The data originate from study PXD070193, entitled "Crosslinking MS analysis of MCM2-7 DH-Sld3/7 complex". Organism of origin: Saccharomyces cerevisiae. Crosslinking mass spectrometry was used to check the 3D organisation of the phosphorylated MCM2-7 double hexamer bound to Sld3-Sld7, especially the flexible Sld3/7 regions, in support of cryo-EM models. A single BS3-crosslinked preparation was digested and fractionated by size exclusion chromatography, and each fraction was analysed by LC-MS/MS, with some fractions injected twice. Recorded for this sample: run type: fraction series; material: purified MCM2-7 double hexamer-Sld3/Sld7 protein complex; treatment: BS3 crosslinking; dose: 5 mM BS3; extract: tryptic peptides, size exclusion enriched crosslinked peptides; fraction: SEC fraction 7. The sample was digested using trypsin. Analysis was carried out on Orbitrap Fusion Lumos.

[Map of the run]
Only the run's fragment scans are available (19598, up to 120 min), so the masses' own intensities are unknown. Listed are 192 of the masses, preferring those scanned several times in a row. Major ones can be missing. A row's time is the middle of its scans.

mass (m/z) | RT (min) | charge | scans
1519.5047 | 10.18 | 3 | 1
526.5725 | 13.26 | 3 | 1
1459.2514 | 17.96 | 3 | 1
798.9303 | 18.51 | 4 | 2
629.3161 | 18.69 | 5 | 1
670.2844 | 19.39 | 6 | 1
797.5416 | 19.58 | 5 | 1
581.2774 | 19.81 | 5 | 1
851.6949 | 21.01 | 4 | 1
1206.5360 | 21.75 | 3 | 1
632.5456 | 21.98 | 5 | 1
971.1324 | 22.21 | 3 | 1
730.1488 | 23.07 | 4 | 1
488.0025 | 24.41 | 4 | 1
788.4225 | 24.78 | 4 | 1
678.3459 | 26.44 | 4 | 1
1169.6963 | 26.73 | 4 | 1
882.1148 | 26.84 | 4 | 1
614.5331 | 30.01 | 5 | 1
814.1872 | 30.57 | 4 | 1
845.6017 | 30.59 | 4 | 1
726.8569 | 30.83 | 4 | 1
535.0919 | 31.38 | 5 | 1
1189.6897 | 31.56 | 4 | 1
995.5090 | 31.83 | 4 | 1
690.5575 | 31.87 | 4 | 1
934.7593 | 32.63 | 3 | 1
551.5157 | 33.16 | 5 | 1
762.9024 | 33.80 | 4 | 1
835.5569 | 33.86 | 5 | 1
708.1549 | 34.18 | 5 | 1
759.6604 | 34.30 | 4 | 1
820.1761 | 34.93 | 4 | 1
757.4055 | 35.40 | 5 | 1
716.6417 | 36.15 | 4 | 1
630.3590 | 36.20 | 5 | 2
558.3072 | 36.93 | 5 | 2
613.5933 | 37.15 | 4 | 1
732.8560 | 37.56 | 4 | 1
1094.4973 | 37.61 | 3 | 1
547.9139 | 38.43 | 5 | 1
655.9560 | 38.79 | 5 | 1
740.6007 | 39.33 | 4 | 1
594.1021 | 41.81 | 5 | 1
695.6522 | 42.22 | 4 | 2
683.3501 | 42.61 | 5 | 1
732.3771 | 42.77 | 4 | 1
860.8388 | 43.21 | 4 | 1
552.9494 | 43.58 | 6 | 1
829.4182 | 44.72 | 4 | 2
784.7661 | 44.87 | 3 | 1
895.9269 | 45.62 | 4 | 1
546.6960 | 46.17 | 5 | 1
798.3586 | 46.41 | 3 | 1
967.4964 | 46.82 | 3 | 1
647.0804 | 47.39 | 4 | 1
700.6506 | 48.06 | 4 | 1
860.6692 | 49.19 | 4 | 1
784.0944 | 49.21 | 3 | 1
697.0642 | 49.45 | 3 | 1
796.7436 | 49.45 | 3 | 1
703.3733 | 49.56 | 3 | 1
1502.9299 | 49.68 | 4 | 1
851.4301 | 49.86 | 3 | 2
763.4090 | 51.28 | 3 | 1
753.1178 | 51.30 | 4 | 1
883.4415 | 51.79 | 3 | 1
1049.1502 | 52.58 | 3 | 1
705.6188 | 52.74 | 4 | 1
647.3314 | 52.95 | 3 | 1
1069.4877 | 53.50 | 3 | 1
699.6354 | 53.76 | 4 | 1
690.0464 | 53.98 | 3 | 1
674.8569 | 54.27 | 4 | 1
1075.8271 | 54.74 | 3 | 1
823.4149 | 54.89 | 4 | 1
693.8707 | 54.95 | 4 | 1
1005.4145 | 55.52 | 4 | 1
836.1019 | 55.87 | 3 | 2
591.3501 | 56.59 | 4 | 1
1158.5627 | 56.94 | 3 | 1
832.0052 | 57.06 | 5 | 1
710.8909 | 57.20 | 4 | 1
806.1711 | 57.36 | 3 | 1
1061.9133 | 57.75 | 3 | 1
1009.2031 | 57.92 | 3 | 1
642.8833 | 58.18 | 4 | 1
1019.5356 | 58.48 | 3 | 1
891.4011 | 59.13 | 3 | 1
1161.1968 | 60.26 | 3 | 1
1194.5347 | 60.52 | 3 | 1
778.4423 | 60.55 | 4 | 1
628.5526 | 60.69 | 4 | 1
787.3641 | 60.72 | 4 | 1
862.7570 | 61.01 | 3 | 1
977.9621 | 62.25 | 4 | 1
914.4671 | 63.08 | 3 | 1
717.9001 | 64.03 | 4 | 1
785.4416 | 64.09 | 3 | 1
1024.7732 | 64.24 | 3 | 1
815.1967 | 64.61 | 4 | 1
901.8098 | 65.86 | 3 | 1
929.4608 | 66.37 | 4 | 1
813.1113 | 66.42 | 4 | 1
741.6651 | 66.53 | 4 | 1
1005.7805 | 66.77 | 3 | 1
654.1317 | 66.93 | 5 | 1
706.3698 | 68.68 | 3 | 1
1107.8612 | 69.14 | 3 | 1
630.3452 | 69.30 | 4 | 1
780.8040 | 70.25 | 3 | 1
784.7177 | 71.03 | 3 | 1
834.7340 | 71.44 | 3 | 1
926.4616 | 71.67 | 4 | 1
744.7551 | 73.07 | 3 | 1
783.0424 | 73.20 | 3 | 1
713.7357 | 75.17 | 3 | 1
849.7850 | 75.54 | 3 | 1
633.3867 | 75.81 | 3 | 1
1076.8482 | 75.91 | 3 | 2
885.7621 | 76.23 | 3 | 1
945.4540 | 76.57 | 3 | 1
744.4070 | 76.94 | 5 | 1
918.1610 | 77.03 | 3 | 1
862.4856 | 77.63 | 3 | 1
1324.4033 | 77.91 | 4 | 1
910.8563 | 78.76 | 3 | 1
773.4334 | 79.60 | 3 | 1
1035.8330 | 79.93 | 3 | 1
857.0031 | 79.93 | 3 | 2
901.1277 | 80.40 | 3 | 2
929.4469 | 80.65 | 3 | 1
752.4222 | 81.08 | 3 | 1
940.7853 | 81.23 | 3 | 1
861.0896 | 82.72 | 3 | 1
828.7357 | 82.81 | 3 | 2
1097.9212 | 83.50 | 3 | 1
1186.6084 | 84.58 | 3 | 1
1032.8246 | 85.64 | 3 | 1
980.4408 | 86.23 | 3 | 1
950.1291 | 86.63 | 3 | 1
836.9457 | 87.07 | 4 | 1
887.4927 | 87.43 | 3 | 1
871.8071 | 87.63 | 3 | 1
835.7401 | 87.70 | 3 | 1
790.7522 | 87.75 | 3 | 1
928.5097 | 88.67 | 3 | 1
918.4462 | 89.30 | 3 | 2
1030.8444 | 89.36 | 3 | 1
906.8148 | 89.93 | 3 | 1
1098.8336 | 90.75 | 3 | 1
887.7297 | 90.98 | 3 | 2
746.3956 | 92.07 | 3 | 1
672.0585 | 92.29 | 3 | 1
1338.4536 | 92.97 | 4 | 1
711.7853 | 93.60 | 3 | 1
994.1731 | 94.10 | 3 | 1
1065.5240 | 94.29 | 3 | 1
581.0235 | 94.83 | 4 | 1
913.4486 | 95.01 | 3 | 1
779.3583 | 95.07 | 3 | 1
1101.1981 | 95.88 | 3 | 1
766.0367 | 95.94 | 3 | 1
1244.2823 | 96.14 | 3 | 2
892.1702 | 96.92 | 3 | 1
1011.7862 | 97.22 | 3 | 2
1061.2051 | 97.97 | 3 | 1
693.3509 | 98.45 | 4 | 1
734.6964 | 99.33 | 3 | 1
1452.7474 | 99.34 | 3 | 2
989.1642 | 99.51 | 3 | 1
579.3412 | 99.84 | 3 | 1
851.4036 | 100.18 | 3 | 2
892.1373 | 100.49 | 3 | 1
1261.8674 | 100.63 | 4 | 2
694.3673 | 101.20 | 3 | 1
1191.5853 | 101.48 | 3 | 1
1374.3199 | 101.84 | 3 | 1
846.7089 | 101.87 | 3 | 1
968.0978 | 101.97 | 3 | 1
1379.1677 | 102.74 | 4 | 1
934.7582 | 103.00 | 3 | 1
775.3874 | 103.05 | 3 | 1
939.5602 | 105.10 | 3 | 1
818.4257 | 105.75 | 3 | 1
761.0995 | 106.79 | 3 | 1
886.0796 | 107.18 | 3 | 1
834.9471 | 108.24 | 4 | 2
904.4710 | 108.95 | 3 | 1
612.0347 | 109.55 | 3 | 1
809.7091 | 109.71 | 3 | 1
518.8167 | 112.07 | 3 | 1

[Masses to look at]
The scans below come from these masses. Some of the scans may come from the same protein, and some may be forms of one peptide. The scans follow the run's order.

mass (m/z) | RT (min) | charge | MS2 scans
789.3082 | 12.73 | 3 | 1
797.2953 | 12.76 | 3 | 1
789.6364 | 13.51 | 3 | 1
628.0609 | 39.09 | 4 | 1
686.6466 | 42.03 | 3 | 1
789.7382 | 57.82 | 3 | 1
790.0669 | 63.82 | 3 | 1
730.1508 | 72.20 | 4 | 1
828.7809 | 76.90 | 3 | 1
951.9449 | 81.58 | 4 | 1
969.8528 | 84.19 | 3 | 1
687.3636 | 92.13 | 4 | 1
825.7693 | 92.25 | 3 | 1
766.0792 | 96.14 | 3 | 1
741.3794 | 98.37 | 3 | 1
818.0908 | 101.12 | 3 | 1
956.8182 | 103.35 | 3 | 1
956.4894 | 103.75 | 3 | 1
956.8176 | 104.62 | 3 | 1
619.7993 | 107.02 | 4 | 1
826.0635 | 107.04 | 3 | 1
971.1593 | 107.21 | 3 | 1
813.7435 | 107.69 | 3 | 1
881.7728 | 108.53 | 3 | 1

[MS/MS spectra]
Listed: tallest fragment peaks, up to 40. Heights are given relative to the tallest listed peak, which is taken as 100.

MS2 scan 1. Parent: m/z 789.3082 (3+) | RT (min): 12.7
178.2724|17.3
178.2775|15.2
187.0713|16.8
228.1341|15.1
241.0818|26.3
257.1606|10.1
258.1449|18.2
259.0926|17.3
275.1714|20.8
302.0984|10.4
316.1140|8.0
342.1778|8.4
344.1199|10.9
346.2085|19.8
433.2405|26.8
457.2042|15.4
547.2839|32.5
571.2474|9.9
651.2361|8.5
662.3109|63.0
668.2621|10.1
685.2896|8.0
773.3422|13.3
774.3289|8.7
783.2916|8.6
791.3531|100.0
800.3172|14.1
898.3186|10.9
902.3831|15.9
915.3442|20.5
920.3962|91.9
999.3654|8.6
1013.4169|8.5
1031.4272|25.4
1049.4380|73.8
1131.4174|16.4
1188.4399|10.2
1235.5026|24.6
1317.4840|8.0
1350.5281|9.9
Interpreted peaks: int GE at 187.07; b2 at 228.13; int EE-H2O at 241.08; y2-H2O at 257.16; y2-NH3 at 258.14; int EE at 259.09; y2 at 275.17; int DGE at 302.10; int GEE at 316.11; b3 at 342.18; int NND at 344.12; y3 at 346.21; y4 at 433.24; b4 at 457.20; y5 at 547.28; b5 at 571.25; y6 at 662.31; b6-NH3 at 668.26; b6 at 685.29; y7-H2O at 773.34; y7-NH3 at 774.33; y7 at 791.35; b7 at 800.32; b8-NH3 at 898.32; y8-H2O at 902.38; b8 at 915.34; y8 at 920.40; b9-NH3 at 999.37; y9-H2O at 1031.43; y9 at 1049.44; b10 at 1131.42; b11 at 1188.44; y11 at 1235.50; b12 at 1317.48; y12 at 1350.53
Peptide matches:
1. INNDNNDDTDGEEEEDNSAQK (prob. 99%)

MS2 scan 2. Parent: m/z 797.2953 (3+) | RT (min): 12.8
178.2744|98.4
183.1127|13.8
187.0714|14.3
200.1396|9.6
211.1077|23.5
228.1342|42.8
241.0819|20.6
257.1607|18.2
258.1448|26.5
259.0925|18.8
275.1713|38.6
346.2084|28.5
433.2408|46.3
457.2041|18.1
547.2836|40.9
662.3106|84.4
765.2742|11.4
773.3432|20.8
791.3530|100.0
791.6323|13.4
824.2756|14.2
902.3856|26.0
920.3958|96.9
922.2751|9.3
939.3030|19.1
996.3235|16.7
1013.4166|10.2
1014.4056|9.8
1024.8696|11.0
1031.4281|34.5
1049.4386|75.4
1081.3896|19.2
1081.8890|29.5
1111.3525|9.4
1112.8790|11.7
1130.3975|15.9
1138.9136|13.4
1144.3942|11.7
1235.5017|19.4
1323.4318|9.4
Against scan 1, the neutral mass is about 23.96 Da heavier. Recurring here: scan 1's y3, y4, y5, y6, y7, y8, y9 and y11. Moved by the same mass: that scan's b7 to 824.28, b8 to 939.30.
Interpreted peaks: int GE at 187.07; a2 at 200.14; b2-NH3 at 211.11; b2 at 228.13; int EE-H2O at 241.08; y2-H2O at 257.16; y2-NH3 at 258.14; int EE at 259.09; y2 at 275.17; y3 at 346.21; y4 at 433.24; y5 at 547.28; y6 at 662.31; y7-H2O at 773.34; y7 at 791.35; b7 at 824.28; y8-H2O at 902.39; y8 at 920.40; b8-NH3 at 922.28; b8 at 939.30; y9-H2O at 1031.43; y9 at 1049.44; y11 at 1235.50; b12-H2O at 1323.43
Peptide matches:
1. INNDNNDDTDGEEEEDNSAQK plus an aluminium ion in place of three protons (+23.958 Da), site not determined (prob. 90%)

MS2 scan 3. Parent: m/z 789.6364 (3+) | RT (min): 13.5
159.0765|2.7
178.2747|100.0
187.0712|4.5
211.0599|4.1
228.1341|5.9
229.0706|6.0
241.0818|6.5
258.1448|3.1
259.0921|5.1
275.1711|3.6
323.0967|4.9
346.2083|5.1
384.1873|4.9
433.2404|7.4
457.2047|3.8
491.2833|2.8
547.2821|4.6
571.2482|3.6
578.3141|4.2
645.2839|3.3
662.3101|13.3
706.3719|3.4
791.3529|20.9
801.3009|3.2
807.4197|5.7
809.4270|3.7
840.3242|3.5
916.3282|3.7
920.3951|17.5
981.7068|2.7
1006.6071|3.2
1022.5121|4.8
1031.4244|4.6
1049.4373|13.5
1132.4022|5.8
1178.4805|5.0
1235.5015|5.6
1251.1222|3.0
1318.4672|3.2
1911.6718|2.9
Compared with scan 1, the neutral mass is about 0.98 Da heavier. Recurring here: scan 1's y3, y4, y5, y6, y7, y8, y9 and y11. Shifted by that mass: that scan's b7 to 801.30, b8 to 916.33, b10 to 1132.40, b12 to 1318.47.
Interpreted peaks: int SA at 159.08; int GE at 187.07; b2 at 228.13; int EE-H2O at 241.08; y2-NH3 at 258.14; int EE at 259.09; y2 at 275.17; y3 at 346.21; y4 at 433.24; b4 at 457.20; y5 at 547.28; b5 at 571.25; y6-NH3 at 645.28; y6 at 662.31; y7 at 791.35; b7 at 801.30; b8 at 916.33; y8 at 920.40; y9-H2O at 1031.42; y9 at 1049.44; b10 at 1132.40; y10 at 1178.48; y11 at 1235.50; b12 at 1318.47
Peptide matches:
1. INNDNN(+0.98)DDTDGEEEEDNSAQK (prob. 85%)
2. INNDN(+0.98)NDDTDGEEEEDNSAQK (prob. 10%)

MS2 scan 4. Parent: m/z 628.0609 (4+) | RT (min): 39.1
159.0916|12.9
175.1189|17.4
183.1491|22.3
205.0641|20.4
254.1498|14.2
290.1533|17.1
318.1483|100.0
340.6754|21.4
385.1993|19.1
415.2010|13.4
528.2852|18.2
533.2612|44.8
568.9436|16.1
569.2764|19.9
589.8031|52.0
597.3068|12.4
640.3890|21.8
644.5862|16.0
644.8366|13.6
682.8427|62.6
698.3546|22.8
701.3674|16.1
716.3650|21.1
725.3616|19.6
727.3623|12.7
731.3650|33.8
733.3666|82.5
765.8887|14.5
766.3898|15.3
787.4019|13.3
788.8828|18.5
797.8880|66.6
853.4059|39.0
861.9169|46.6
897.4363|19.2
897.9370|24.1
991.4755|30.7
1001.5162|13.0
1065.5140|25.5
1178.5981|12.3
Interpreted peaks: Imm-W at 159.09; y1 at 175.12; b2 at 205.06; b3-CH4SO at 254.15; a3 at 290.15; b3 at 318.15; b4 at 415.20; b5 at 528.29; y8++ at 533.26; y9++ at 589.80; b6-H2O at 597.31; y5 at 640.39; y10++ at 682.84; b7-H2O at 698.35; y11-CH4SO++ at 701.37; b7 at 716.37; y18+++ at 731.37; y11++ at 733.37; y12-CH4SO++ at 765.89; y12-CH4SO++ isotope at 766.39; b8 at 787.40; y12-H2O++ at 788.88; y12++ at 797.89; y13-NH3++ at 853.41; y13++ at 861.92; y14++ at 897.44; y14++ isotope at 897.94; y16++ at 991.48; y8-CH4SO at 1001.52; y8 at 1065.51; y9 at 1178.60
Peptide matches:
1. M(+15.99)GIPLSTAQETWLYM(+15.99)DHSIKR (prob. 99%)

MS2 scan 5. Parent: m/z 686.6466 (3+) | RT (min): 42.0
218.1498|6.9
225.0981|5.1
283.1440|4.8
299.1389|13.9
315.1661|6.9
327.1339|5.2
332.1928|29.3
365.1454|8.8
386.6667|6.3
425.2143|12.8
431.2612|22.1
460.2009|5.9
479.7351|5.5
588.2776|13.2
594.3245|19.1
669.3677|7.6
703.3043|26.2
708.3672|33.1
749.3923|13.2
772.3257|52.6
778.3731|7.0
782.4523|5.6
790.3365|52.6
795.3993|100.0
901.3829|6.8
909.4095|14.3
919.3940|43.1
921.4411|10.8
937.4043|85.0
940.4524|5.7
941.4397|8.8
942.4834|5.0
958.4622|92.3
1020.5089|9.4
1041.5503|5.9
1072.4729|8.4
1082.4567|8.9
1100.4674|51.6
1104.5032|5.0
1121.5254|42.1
Interpreted peaks: y2 at 218.15; b2 at 225.10; int YY-CO at 299.14; y3-NH3 at 315.17; int YY at 327.13; y3 at 332.19; int YSN at 365.15; b7-H2O++ at 386.67; b4 at 425.21; y4 at 431.26; b8-H2O++ at 460.20; y8++ at 479.74; b5 at 588.28; y5 at 594.32; b6 at 703.30; y6 at 708.37; b7-H2O at 772.33; y7-NH3 at 778.37; b7 at 790.34; y7 at 795.40; a8 at 909.41; b8-H2O at 919.39; b8 at 937.40; y8-H2O at 940.45; y8-NH3 at 941.44; y8 at 958.46; a9 at 1072.47; b9-H2O at 1082.46; b9 at 1100.47; y9-NH3 at 1104.50; y9 at 1121.53
Peptide matches:
1. HSSLYDSFYYSNYVNAK (prob. 99%)

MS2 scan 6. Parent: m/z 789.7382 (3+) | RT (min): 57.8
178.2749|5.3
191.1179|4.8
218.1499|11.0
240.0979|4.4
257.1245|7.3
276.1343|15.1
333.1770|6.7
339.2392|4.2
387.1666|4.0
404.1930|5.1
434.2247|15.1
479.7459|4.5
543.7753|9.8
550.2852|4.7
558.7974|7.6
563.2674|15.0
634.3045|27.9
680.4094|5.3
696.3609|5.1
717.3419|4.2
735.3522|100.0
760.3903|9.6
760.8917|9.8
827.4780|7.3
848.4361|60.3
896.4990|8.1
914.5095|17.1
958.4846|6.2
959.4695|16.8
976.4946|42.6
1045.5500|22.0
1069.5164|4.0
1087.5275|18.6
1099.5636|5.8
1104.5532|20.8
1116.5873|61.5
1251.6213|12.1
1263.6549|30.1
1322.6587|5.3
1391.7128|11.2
Interpreted peaks: y2 at 218.15; int QQ at 257.12; int FQ at 276.13; y3 at 333.18; b3 at 339.24; int FQQ at 404.19; y4 at 434.22; y9-H2O++ at 479.75; y10-H2O++ at 543.78; b10-NH3++ at 550.29; b10++ at 558.80; y5 at 563.27; y6 at 634.30; b6 at 680.41; b12++ at 696.36; y7-H2O at 717.34; y7 at 735.35; b13++ at 760.39; b13++ isotope at 760.89; b7 at 827.48; y8 at 848.44; b8-H2O at 896.50; b8 at 914.51; y9-H2O at 958.48; y9-NH3 at 959.47; y9 at 976.49; b9 at 1045.55; y10-NH3 at 1087.53; b10-NH3 at 1099.56; y10 at 1104.55; b10 at 1116.59; y11 at 1251.62; b11 at 1263.65; y12 at 1322.66; b12 at 1391.71
Peptide matches:
1. KPILNNFSMAFQQITAETDAK (prob. 99%)

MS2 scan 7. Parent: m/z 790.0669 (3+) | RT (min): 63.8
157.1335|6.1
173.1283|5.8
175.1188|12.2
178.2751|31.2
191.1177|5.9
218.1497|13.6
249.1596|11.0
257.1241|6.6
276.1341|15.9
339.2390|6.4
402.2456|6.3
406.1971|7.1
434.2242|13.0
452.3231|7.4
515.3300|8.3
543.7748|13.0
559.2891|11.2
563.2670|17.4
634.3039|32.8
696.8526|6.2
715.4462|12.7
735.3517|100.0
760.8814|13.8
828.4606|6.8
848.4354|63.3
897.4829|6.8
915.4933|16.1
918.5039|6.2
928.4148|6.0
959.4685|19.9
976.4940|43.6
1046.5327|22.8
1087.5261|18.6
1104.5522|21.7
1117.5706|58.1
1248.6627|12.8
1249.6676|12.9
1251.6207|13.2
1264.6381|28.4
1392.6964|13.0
Interpreted peaks: y2 at 218.15; int QQ at 257.12; int FQ at 276.13; b3 at 339.24; y4 at 434.22; b4 at 452.32; y10-H2O++ at 543.77; b10++ at 559.29; y5 at 563.27; y6 at 634.30; b12++ at 696.85; y7 at 735.35; b13++ at 760.88; b7 at 828.46; y8 at 848.44; b8-H2O at 897.48; b8 at 915.49; y9-NH3 at 959.47; y9 at 976.49; b9 at 1046.53; y10-NH3 at 1087.53; y10 at 1104.55; b10 at 1117.57; y11 at 1251.62; b11 at 1264.64; b12 at 1392.70
Peptide matches:
1. KPILN(+0.98)NFSMAFQQITAETDAK (prob. 50%)
2. KPILNN(+0.98)FSMAFQQITAETDAK (prob. 50%)

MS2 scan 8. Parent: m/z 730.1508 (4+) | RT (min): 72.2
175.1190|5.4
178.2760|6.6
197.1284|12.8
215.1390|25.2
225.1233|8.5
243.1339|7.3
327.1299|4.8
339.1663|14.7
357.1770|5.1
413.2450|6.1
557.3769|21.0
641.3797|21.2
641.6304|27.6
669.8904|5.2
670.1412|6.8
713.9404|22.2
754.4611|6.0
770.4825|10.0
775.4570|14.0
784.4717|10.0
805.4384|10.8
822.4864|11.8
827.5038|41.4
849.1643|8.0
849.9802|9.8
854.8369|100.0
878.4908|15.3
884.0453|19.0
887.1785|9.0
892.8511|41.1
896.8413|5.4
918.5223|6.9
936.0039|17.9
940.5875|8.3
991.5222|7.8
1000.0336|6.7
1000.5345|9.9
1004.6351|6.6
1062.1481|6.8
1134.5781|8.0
Interpreted peaks: y1 at 175.12; b6 at 805.44; y14++ at 849.98; y15++ at 878.49; b7 at 918.52; y16++ at 936.00; y17-NH3++ at 991.52; y17++ at 1000.03; y17++ isotope at 1000.53
Peptide matches:
1. IYRLC(+57.02)VLQDGPDLDLYRNPLTLLR at M+1 (prob. 90%)

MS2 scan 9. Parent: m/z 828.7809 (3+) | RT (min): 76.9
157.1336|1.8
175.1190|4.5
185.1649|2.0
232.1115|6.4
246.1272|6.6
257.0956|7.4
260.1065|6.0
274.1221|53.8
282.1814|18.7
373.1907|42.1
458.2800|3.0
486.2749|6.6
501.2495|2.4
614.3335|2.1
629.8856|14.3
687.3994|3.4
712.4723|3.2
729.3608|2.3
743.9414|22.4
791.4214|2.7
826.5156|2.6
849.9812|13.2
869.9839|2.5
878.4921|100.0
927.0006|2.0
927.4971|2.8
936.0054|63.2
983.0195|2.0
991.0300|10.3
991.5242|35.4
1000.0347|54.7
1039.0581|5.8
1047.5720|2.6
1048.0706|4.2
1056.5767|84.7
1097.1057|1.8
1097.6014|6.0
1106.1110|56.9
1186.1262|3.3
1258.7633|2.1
Interpreted peaks: y1 at 175.12; int C(+57.02)V-CO at 232.11; a2 at 246.13; int C(+57.02)V at 260.11; b2 at 274.12; b3 at 373.19; a4 at 458.28; b4 at 486.27; int C(+57.02)VLQ at 501.25; b5 at 614.33; y10++ at 629.89; y11++ at 687.40; y6 at 712.47; b6 at 729.36; y12++ at 743.94; y7 at 826.52; y14++ at 849.98; y15-NH3++ at 869.98; y15++ at 878.49; y16-H2O++ at 927.00; y16-NH3++ at 927.50; y16++ at 936.01; y17-H2O++ at 991.03; y17-NH3++ at 991.52; y17++ at 1000.03; y18-H2O++ at 1047.57; y18-NH3++ at 1048.07; y18++ at 1056.58; y19-H2O++ at 1097.11; y19-NH3++ at 1097.60; y19++ at 1106.11; y20++ at 1186.13; y10 at 1258.76
Peptide matches:
1. LC(+57.02)VLQDGPDLDLYRNPLTLLR (prob. 99%)

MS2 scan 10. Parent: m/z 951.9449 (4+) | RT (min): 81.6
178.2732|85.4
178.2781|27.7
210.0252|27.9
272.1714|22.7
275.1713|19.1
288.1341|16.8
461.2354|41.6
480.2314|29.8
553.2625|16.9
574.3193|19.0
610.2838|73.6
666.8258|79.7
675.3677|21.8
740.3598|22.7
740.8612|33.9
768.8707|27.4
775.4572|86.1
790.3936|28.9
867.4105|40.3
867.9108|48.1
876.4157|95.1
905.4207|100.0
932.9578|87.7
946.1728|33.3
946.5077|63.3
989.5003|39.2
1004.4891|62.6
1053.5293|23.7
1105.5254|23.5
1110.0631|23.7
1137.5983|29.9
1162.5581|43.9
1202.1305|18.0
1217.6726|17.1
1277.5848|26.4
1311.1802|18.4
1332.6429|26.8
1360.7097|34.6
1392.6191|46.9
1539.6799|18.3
Interpreted peaks: y2 at 275.17; y4 at 461.24; b4 at 480.23; b9++ at 553.26; y5 at 574.32; b10++ at 610.28; b11++ at 666.83; y6 at 675.37; b12++ at 740.36; b12++ isotope at 740.86; b13++ at 768.87; y7 at 790.39; b15-H2O++ at 867.41; b15-NH3++ at 867.91; b15++ at 876.42; y8 at 905.42; b16++ at 932.96; b17++ at 989.50; y9 at 1004.49; b18++ at 1053.53; b9 at 1105.53; y11 at 1162.56; y12 at 1277.58; b11 at 1332.64; y13 at 1392.62; y14 at 1539.68
Peptide matches:
1. DAHRPWNLDNIFGSQIIQC(+57.02)FDDGTVDDTLGEQK (prob. 99%)

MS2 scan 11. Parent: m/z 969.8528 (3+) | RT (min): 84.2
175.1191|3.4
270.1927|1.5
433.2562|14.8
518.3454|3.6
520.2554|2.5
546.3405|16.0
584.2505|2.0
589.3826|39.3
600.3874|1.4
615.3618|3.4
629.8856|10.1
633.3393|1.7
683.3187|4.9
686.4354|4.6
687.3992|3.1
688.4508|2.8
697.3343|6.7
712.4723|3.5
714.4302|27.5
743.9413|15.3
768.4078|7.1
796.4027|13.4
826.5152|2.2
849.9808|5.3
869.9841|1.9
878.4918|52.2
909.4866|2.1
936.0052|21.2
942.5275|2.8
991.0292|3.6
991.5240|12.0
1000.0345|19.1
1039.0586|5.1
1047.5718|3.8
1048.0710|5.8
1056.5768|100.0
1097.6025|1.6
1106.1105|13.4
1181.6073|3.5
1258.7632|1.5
Against scan 9, the neutral mass is about 423.22 Da heavier. Shared peaks include that scan's y11++, y12++, y14++, y15++, y16++, y17++, y18++ and y19++. Moved by the same mass: that scan's b2 to 697.33 (b5 here), b3 to 796.40 (b6 here), b4 to 909.49 (b7 here).
Interpreted peaks: y1 at 175.12; y2-H2O at 270.19; b3 at 433.26; a4 at 518.35; int RLC(+47.98)V at 520.26; b4 at 546.34; int YRLC(+47.98) at 584.25; y10++ at 629.89; y11++ at 687.40; b5 at 697.33; y6 at 712.47; y12++ at 743.94; a6 at 768.41; b6 at 796.40; y7 at 826.52; y14++ at 849.98; y15-NH3++ at 869.98; y15++ at 878.49; b7 at 909.49; y16++ at 936.01; y17-H2O++ at 991.03; y17-NH3++ at 991.52; y17++ at 1000.03; y18-H2O++ at 1047.57; y18-NH3++ at 1048.07; y18++ at 1056.58; y19-NH3++ at 1097.60; y19++ at 1106.11; y20++ at 1181.61; y10 at 1258.76
Peptide matches:
1. IYRLC(+47.98)VLQDGPDLDLYRNPLTLLR (prob. 90%)

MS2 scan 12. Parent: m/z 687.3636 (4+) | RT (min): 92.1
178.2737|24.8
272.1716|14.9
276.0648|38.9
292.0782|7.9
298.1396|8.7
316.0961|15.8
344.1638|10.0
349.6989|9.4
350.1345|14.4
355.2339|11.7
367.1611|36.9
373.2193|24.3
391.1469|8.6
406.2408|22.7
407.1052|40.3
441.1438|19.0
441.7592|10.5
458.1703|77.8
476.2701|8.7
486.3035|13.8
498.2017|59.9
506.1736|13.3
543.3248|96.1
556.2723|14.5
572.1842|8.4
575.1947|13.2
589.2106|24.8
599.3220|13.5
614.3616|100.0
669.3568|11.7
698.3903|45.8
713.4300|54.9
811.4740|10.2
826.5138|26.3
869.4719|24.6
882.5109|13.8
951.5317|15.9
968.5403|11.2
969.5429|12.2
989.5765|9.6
Interpreted peaks: y2 at 272.17; int PM(+15.99)V at 344.16; b3 at 355.23; y3 at 373.22; y4 at 486.30; y5 at 543.32; b5 at 599.32; y6 at 614.36; b6 at 698.39; y7 at 713.43; b7 at 811.47; y8 at 826.51; b8 at 882.51; b9-H2O at 951.53; b9 at 969.54; y9 at 989.58
Peptide matches:
1. QLLPM(+15.99)VLASIDENTDTYLVAGLTPR (prob. 99%)

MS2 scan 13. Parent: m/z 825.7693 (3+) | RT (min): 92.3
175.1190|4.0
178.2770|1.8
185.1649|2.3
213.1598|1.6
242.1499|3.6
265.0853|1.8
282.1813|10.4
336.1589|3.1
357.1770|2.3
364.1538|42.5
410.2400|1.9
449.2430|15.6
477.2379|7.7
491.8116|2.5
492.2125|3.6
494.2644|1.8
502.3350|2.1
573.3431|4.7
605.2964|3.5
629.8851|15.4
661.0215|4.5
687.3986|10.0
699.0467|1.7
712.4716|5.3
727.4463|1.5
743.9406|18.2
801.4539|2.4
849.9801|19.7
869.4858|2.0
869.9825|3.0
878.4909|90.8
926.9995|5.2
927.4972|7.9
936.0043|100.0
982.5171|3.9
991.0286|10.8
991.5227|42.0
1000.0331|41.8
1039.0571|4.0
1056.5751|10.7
Compared with scan 9, this peptide measures about 9.03 Da lighter. The peaks in common include scan 9's y10++, y11++, y12++, y14++, y15++, y16++, y17++ and y18++. Moved by the same mass: that scan's b2 to 265.09, b3 to 364.15, b4 to 477.24, b5 to 605.30.
Interpreted peaks: y1 at 175.12; int VL-CO at 185.16; int VL at 213.16; int LQ at 242.15; b2 at 265.09; a3 at 336.16; int LQD at 357.18; b3 at 364.15; a4 at 449.24; b4 at 477.24; y8++ at 491.81; int C(+47.98)VLQ at 492.21; y4 at 502.34; y9++ at 573.34; b5 at 605.30; y10++ at 629.89; y11++ at 687.40; y6 at 712.47; y12++ at 743.94; y13++ at 801.45; y14++ at 849.98; y15-H2O++ at 869.49; y15-NH3++ at 869.98; y15++ at 878.49; y16-H2O++ at 927.00; y16-NH3++ at 927.50; y16++ at 936.00; y17-H2O++ at 991.03; y17-NH3++ at 991.52; y17++ at 1000.03; y18++ at 1056.58
Peptide matches:
1. LC(+47.98)VLQDGPDLDLYRNPLTLLR (prob. 90%)

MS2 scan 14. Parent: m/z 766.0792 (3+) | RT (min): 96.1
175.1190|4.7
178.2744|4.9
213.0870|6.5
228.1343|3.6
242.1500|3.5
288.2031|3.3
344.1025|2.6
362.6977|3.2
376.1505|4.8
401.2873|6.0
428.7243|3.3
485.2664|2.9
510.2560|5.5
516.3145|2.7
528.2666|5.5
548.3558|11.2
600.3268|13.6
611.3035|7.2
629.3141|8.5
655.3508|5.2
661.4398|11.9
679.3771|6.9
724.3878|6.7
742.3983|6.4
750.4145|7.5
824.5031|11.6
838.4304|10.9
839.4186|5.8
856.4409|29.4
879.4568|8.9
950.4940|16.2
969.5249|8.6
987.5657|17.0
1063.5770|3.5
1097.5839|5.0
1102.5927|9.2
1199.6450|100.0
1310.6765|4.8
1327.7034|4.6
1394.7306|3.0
Interpreted peaks: y1 at 175.12; int PD at 213.09; int LN at 228.13; int IQ at 242.15; y2 at 288.20; int PDY at 376.15; y3 at 401.29; b5-H2O at 510.26; b5 at 528.27; y4 at 548.36; y9++ at 600.33; b6-H2O at 611.30; b6 at 629.31; y10-H2O++ at 655.35; y5 at 661.44; b7-H2O at 724.39; b7 at 742.40; y6 at 824.50; b8-H2O at 838.43; b8-NH3 at 839.42; b8 at 856.44; b9 at 969.52; y7 at 987.57; b10 at 1097.58; y8 at 1102.59; y9 at 1199.65; y10-NH3 at 1310.68; y10 at 1327.70
Peptide matches:
1. TPDTLTLNIQPDYYLFLLR (prob. 98%)
Probably co-isolated: ANC(+57.02)VDEITPSFIAEAYDLLR (3+), giving y4 at 516.31; y5 at 679.38; y6 at 750.41; y7 at 879.46; y8 at 950.49; y9 at 1063.58; y12 at 1394.73

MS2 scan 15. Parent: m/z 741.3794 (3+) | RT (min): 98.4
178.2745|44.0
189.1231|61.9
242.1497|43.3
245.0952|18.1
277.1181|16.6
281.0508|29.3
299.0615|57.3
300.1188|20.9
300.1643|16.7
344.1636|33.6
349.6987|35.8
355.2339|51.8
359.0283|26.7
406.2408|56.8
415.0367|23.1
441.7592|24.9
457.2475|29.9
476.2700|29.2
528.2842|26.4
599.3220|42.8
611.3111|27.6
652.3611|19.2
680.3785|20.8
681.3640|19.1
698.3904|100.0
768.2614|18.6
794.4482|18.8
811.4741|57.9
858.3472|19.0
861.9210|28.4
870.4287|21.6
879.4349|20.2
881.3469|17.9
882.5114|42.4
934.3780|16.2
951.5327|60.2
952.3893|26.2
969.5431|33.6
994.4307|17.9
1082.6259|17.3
Against scan 12, this peptide measures about 524.31 Da lighter. The peaks in common include that scan's b3, b5, b6, b7, b8 and b9. Shifted by that mass: scan 12's y7 to 189.12 (y2 here).
Interpreted peaks: y2 at 189.12; b2 at 242.15; int PM(+15.99) at 245.10; int PM(+15.99)V at 344.16; b3 at 355.23; int LPM(+15.99)V at 457.25; int PM(+15.99)VLA at 528.28; b5 at 599.32; b6-H2O at 680.38; b6-NH3 at 681.36; b6 at 698.39; b7-NH3 at 794.45; b7 at 811.47; b8 at 882.51; b9-H2O at 951.53; b9 at 969.54; b10 at 1082.63
Peptide matches:
1. QLLPM(+15.99)VLASIDENTDTYLVA (prob. 90%)

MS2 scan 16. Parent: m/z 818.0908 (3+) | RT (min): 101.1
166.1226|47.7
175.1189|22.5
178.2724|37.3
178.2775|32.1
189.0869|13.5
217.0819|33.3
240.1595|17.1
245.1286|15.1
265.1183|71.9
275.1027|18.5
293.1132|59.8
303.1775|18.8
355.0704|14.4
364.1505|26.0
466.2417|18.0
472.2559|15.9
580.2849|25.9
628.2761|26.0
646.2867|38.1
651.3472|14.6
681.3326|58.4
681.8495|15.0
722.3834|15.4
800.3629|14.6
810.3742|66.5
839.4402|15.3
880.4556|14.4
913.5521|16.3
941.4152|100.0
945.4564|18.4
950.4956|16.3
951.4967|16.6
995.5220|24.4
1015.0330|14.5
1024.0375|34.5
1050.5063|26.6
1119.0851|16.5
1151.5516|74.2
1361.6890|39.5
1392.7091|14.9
Interpreted peaks: a2 at 189.09; b2 at 217.08; b3 at 364.15; y19++ at 995.52; y10 at 1050.51
Peptide matches:
1. SEFVEALTALLEVGNSTDKDSVK (prob. 60%)

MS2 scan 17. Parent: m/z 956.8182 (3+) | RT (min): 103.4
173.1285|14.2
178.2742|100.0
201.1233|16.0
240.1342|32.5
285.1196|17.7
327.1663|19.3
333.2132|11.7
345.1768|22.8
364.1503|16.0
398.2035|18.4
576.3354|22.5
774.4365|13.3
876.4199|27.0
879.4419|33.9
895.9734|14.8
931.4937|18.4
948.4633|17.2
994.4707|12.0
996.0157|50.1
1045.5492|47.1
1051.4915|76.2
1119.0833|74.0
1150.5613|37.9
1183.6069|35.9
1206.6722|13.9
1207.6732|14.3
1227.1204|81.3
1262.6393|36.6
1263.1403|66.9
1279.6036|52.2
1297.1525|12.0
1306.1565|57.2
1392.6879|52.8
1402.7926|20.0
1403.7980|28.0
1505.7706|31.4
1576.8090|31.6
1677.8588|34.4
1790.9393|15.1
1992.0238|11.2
Interpreted peaks: int SI-CO at 173.13; int SI at 201.12; b3-H2O at 240.13; b4-H2O at 327.17; y3 at 333.21; b4 at 345.18; int SEF at 364.15; b5-H2O at 398.20; y5 at 576.34; y8 at 879.44; y17++ at 895.97; y18++ at 931.49; y9 at 994.47; y19++ at 996.02; y20++ at 1045.55; y10 at 1051.49; y21++ at 1119.08; y11 at 1150.56; y22++ at 1183.61; y23++ at 1227.12; y24++ at 1262.64; y24++ isotope at 1263.14; y12 at 1279.60; y25-H2O++ at 1297.15; y25++ at 1306.16; y13 at 1392.69; y14 at 1505.77; y15 at 1576.81; y16 at 1677.86; y17 at 1790.94
Peptide matches:
1. GSISASEFVEALTALLEVGN(+0.98)STDKDSVK (prob. 99%)

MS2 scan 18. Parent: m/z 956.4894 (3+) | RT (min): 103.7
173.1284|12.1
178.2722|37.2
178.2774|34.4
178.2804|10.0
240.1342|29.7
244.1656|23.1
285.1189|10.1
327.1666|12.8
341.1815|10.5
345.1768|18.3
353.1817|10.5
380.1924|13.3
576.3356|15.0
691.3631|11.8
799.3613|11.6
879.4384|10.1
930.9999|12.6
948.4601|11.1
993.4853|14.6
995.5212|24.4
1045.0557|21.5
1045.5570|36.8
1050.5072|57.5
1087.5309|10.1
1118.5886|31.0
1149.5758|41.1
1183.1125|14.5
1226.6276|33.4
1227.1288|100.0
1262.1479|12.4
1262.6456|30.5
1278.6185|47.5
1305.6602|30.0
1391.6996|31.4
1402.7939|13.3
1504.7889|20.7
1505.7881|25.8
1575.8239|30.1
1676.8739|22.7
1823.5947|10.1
Compared with scan 17, this peptide measures about 0.99 Da lighter. Recurring here: that scan's b4, y5 and y8. Shifted by that mass: scan 17's y9 to 993.49, y10 to 1050.51, y11 to 1149.58, y12 to 1278.62, y13 to 1391.70.
Interpreted peaks: b3-H2O at 240.13; b4-H2O at 327.17; b4 at 345.18; y5 at 576.34; y6 at 691.36; y8 at 879.44; y18++ at 931.00; y9 at 993.49; y19++ at 995.52; y20++ at 1045.06; y20++ isotope at 1045.56; y10 at 1050.51; y21++ at 1118.59; y11 at 1149.58; y22++ at 1183.11; y23++ at 1226.63; y24++ at 1262.15; y24++ isotope at 1262.65; y12 at 1278.62; y25++ at 1305.66; y13 at 1391.70; y14 at 1504.79; y14 isotope at 1505.79; y15 at 1575.82; y16 at 1676.87
Peptide matches:
1. GSISASEFVEALTALLEVGNSTDKDSVK (prob. 99%)

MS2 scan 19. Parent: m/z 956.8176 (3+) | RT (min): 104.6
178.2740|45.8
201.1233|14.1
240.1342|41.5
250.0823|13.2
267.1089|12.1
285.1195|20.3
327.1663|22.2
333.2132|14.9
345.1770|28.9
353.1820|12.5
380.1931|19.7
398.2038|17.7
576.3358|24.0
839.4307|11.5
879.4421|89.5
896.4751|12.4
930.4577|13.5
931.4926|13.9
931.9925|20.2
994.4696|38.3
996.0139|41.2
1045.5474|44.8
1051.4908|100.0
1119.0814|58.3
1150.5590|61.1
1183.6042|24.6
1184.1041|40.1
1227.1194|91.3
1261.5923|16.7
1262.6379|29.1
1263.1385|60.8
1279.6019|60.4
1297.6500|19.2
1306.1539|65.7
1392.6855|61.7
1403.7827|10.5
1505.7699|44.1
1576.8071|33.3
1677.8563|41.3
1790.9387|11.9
The same precursor as scan 17. The peaks in common include scan 17's y18++, y19++, y20++, y21++, y22++, y23++, y24++ and y25++.
Interpreted peaks: int SI at 201.12; b3-H2O at 240.13; b4-H2O at 327.17; y3 at 333.21; b4 at 345.18; b5-H2O at 398.20; y5 at 576.34; y16++ at 839.43; y8 at 879.44; y18++ at 931.49; y18++ isotope at 931.99; y9 at 994.47; y19++ at 996.01; y20++ at 1045.55; y10 at 1051.49; y21++ at 1119.08; y11 at 1150.56; y22++ at 1183.60; y22++ isotope at 1184.10; y23++ at 1227.12; y12-H2O at 1261.59; y24++ at 1262.64; y24++ isotope at 1263.14; y12 at 1279.60; y25-NH3++ at 1297.65; y25++ at 1306.15; y13 at 1392.69; y14 at 1505.77; y15 at 1576.81; y16 at 1677.86; y17 at 1790.94
Peptide matches:
1. GSISASEFVEALTALLEVGN(+0.98)STDKDSVK (prob. 99%)

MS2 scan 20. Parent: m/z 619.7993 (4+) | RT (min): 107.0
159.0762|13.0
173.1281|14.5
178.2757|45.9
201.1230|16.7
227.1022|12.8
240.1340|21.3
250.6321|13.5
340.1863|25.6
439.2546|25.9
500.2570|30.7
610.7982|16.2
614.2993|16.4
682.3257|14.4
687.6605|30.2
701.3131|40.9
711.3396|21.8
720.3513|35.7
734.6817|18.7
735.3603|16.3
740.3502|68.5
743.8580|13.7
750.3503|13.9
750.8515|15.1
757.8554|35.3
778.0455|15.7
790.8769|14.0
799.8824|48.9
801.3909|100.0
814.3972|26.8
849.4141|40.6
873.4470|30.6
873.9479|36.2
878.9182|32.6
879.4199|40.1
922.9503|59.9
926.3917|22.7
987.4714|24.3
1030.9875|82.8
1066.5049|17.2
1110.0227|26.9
Interpreted peaks: b3-H2O at 240.13; y7 at 720.35; y15-H2O++ at 790.88; y15++ at 799.88; y16++ at 849.41; y17++ at 922.95; y18++ at 987.47; y19++ at 1030.99; y20++ at 1066.50; y21++ at 1110.02
Peptide matches:
1. GSISASEFVEALTALLEVGNSTDK plus a calcium ion in place of two protons (+37.947 Da), site not determined (prob. 40%)

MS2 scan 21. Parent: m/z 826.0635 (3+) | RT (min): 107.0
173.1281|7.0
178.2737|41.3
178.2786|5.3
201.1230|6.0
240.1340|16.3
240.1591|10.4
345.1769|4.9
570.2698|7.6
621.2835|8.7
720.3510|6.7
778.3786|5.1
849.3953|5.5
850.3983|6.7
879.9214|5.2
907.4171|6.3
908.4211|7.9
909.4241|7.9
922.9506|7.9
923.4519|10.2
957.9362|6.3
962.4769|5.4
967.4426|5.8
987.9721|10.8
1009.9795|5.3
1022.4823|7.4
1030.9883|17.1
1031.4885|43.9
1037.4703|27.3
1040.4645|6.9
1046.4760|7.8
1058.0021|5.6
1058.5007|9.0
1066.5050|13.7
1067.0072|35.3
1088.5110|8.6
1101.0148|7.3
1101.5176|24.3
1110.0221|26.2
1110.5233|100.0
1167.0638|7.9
Interpreted peaks: b3-H2O at 240.13; b4 at 345.18; y6 at 621.28; y7 at 720.35; y8 at 849.40; y17++ at 922.95; y17++ isotope at 923.45; y9 at 962.48; y19-NH3++ at 1022.48; y19++ at 1030.99; y20-NH3++ at 1058.00; y20-NH3++ isotope at 1058.50; y20++ at 1066.51; y21-H2O++ at 1101.01; y21-NH3++ at 1101.52; y21++ at 1110.02
Peptide matches:
1. GSISASEFVEALTALLEVGNSTDK with a calcium ion in place of two protons (+37.947 Da); the site is not settled (prob. 40%)

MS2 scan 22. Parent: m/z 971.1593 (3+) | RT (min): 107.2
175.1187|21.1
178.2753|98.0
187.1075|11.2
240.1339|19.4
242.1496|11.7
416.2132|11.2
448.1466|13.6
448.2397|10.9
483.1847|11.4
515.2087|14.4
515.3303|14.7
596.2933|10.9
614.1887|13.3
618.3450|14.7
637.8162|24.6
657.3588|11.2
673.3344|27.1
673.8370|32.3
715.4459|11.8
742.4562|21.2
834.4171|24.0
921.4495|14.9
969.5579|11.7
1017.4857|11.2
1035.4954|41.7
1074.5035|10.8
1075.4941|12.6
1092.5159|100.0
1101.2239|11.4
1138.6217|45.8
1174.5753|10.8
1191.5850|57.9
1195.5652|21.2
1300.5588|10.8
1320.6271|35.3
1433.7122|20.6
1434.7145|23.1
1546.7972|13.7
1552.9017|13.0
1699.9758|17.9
Interpreted peaks: int SV at 187.11; b3-H2O at 240.13; b5 at 416.21; y4 at 448.24; y11++ at 596.29; y5 at 618.35; y7 at 834.42; y8 at 921.45; y9-H2O at 1017.49; y9 at 1035.50; y10-H2O at 1074.50; y10-NH3 at 1075.49; y10 at 1092.52; b12 at 1191.59; y12 at 1320.63; y13 at 1433.71; y13 isotope at 1434.71; y14 at 1546.80
Peptide matches:
1. GSISASEFVEALTALLEVGNSTDK(+42.01)DSVK at M+2 (prob. 90%)

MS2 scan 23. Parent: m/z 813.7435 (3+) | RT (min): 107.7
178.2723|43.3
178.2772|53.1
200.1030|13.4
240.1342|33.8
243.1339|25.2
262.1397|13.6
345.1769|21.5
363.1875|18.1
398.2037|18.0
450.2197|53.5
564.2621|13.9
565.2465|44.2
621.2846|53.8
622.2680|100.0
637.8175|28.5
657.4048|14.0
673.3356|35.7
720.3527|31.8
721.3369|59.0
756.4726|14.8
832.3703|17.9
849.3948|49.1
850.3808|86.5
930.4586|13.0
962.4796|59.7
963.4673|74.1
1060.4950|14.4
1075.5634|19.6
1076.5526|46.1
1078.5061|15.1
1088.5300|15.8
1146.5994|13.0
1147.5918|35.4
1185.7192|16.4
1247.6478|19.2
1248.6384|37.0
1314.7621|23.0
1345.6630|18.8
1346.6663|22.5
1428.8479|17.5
Relative to scan 19, the neutral mass is about 429.22 Da lighter. Shared peaks include that scan's b4. Shifted by that mass: that scan's y8 to 450.22 (y4 here), y9 to 565.25 (y5 here), y10 to 622.27 (y6 here), y11 to 721.34 (y7 here), y12 to 850.38 (y8 here).
Interpreted peaks: b3-H2O at 240.13; int LE at 243.13; y2 at 262.14; b4 at 345.18; y3 at 363.19; b5-H2O at 398.20; y4 at 450.22; y5 at 565.25; y6 at 622.27; y7 at 721.34; y8-H2O at 832.37; y8 at 850.38; y9 at 963.47; b11-H2O at 1060.50; y10 at 1076.55; b11 at 1078.51; y11 at 1147.59; y12 at 1248.64; b14-H2O at 1345.66; b14-H2O isotope at 1346.67
Peptide matches:
1. GSISASEFVEALTALLEVGN(+0.98)STDK (prob. 90%)

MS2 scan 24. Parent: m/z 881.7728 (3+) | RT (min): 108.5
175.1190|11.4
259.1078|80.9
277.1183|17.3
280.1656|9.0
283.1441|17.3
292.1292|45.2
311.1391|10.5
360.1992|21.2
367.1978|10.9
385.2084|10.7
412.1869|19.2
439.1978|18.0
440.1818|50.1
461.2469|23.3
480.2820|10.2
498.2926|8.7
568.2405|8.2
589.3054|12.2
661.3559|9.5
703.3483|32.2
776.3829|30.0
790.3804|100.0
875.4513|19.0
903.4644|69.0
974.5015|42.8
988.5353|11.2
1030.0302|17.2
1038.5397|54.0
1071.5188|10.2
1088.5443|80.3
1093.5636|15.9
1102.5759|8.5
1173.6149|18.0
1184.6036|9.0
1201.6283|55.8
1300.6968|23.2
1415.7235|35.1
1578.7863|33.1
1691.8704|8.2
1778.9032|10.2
Interpreted peaks: y1 at 175.12; b2-H2O at 259.11; b2 at 277.12; int FY-CO at 283.14; int YQ at 292.13; int FY at 311.14; y3 at 360.20; int PSLS at 385.21; a3 at 412.19; int FYQ at 439.20; b3 at 440.18; y4 at 461.25; int PSLSL at 498.29; b4 at 568.24; y5 at 589.31; int PSLSLY at 661.36; y6 at 703.35; y7 at 790.38; y8 at 903.46; y9 at 974.50; y19-NH3++ at 1030.03; y19++ at 1038.54; y10-NH3 at 1071.52; y10 at 1088.54; y20-H2O++ at 1093.56; y20++ at 1102.58; y11-NH3 at 1184.60; y11 at 1201.63; y12 at 1300.70; y13 at 1415.72; y14 at 1578.79; y15 at 1691.87; y16 at 1778.90
Peptide matches:
1. (+42.01)-SFYQPSLSLYDVLNALSNQTGQR (prob. 99%)

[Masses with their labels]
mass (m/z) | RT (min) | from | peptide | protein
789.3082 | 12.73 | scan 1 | INNDNNDDTDGEEEEDNSAQK | CDC45
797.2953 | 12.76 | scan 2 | INNDNNDDTDGEEEEDNSAQK, carrying an aluminium ion in place of three protons (+23.958 Da) at an undetermined site | CDC45
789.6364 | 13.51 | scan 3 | INNDNN(+0.98)DDTDGEEEEDNSAQK (site uncertain) | CDC45
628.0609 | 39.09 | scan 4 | M(+15.99)GIPLSTAQETWLYM(+15.99)DHSIKR | CDC45
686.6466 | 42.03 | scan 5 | HSSLYDSFYYSNYVNAK | CDC45
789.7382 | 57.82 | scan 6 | KPILNNFSMAFQQITAETDAK | CDC45
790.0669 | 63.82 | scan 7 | KPILN(+0.98)NFSMAFQQITAETDAK (site uncertain) | CDC45
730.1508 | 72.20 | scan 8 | IYRLC(+57.02)VLQDGPDLDLYRNPLTLLR at M+1 | CDC45
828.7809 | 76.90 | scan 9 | LC(+57.02)VLQDGPDLDLYRNPLTLLR | CDC45
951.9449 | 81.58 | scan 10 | DAHRPWNLDNIFGSQIIQC(+57.02)FDDGTVDDTLGEQK | CDC45
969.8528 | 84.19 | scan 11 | IYRLC(+47.98)VLQDGPDLDLYRNPLTLLR | CDC45
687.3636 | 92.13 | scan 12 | QLLPM(+15.99)VLASIDENTDTYLVAGLTPR | CDC45
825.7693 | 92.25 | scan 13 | LC(+47.98)VLQDGPDLDLYRNPLTLLR | CDC45
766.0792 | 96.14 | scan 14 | TPDTLTLNIQPDYYLFLLR | CDC45
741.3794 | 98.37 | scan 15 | QLLPM(+15.99)VLASIDENTDTYLVA | CDC45
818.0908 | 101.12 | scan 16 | SEFVEALTALLEVGNSTDKDSVK (uncertain) | CDC45, if the peptide is right
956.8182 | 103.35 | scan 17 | GSISASEFVEALTALLEVGN(+0.98)STDKDSVK | CDC45
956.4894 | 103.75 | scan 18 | GSISASEFVEALTALLEVGNSTDKDSVK | CDC45
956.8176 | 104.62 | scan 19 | GSISASEFVEALTALLEVGN(+0.98)STDKDSVK | CDC45
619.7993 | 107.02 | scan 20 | GSISASEFVEALTALLEVGNSTDK + a calcium ion in place of two protons (+37.947 Da) (site open) (only a guess) | CDC45, if the peptide is right
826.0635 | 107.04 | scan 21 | GSISASEFVEALTALLEVGNSTDK with a calcium ion in place of two protons (+37.947 Da) (unlocalised) (only a guess) | CDC45, if the peptide is right
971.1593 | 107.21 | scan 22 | GSISASEFVEALTALLEVGNSTDK(+42.01)DSVK at M+2 | CDC45
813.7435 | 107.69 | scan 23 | GSISASEFVEALTALLEVGN(+0.98)STDK | CDC45
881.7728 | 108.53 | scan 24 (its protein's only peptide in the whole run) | (+42.01)-SFYQPSLSLYDVLNALSNQTGQR | HSP42 (rests on one peptide)

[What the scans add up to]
- Scans 1, 2, 3, 4, 5, 6, 7, 8, 9, 10, 11, 12, 13, 14, 15, 17, 18, 19, 22 and 23: 12 peptides of Cell division control protein 45 (CDC45, Q08032). These scans cover residues 124-156, 312-347, 366-386, 417-465, 524-547, 563-587 and 599-619 of its 650 residues. Scans 16, 20 and 21 may belong here too.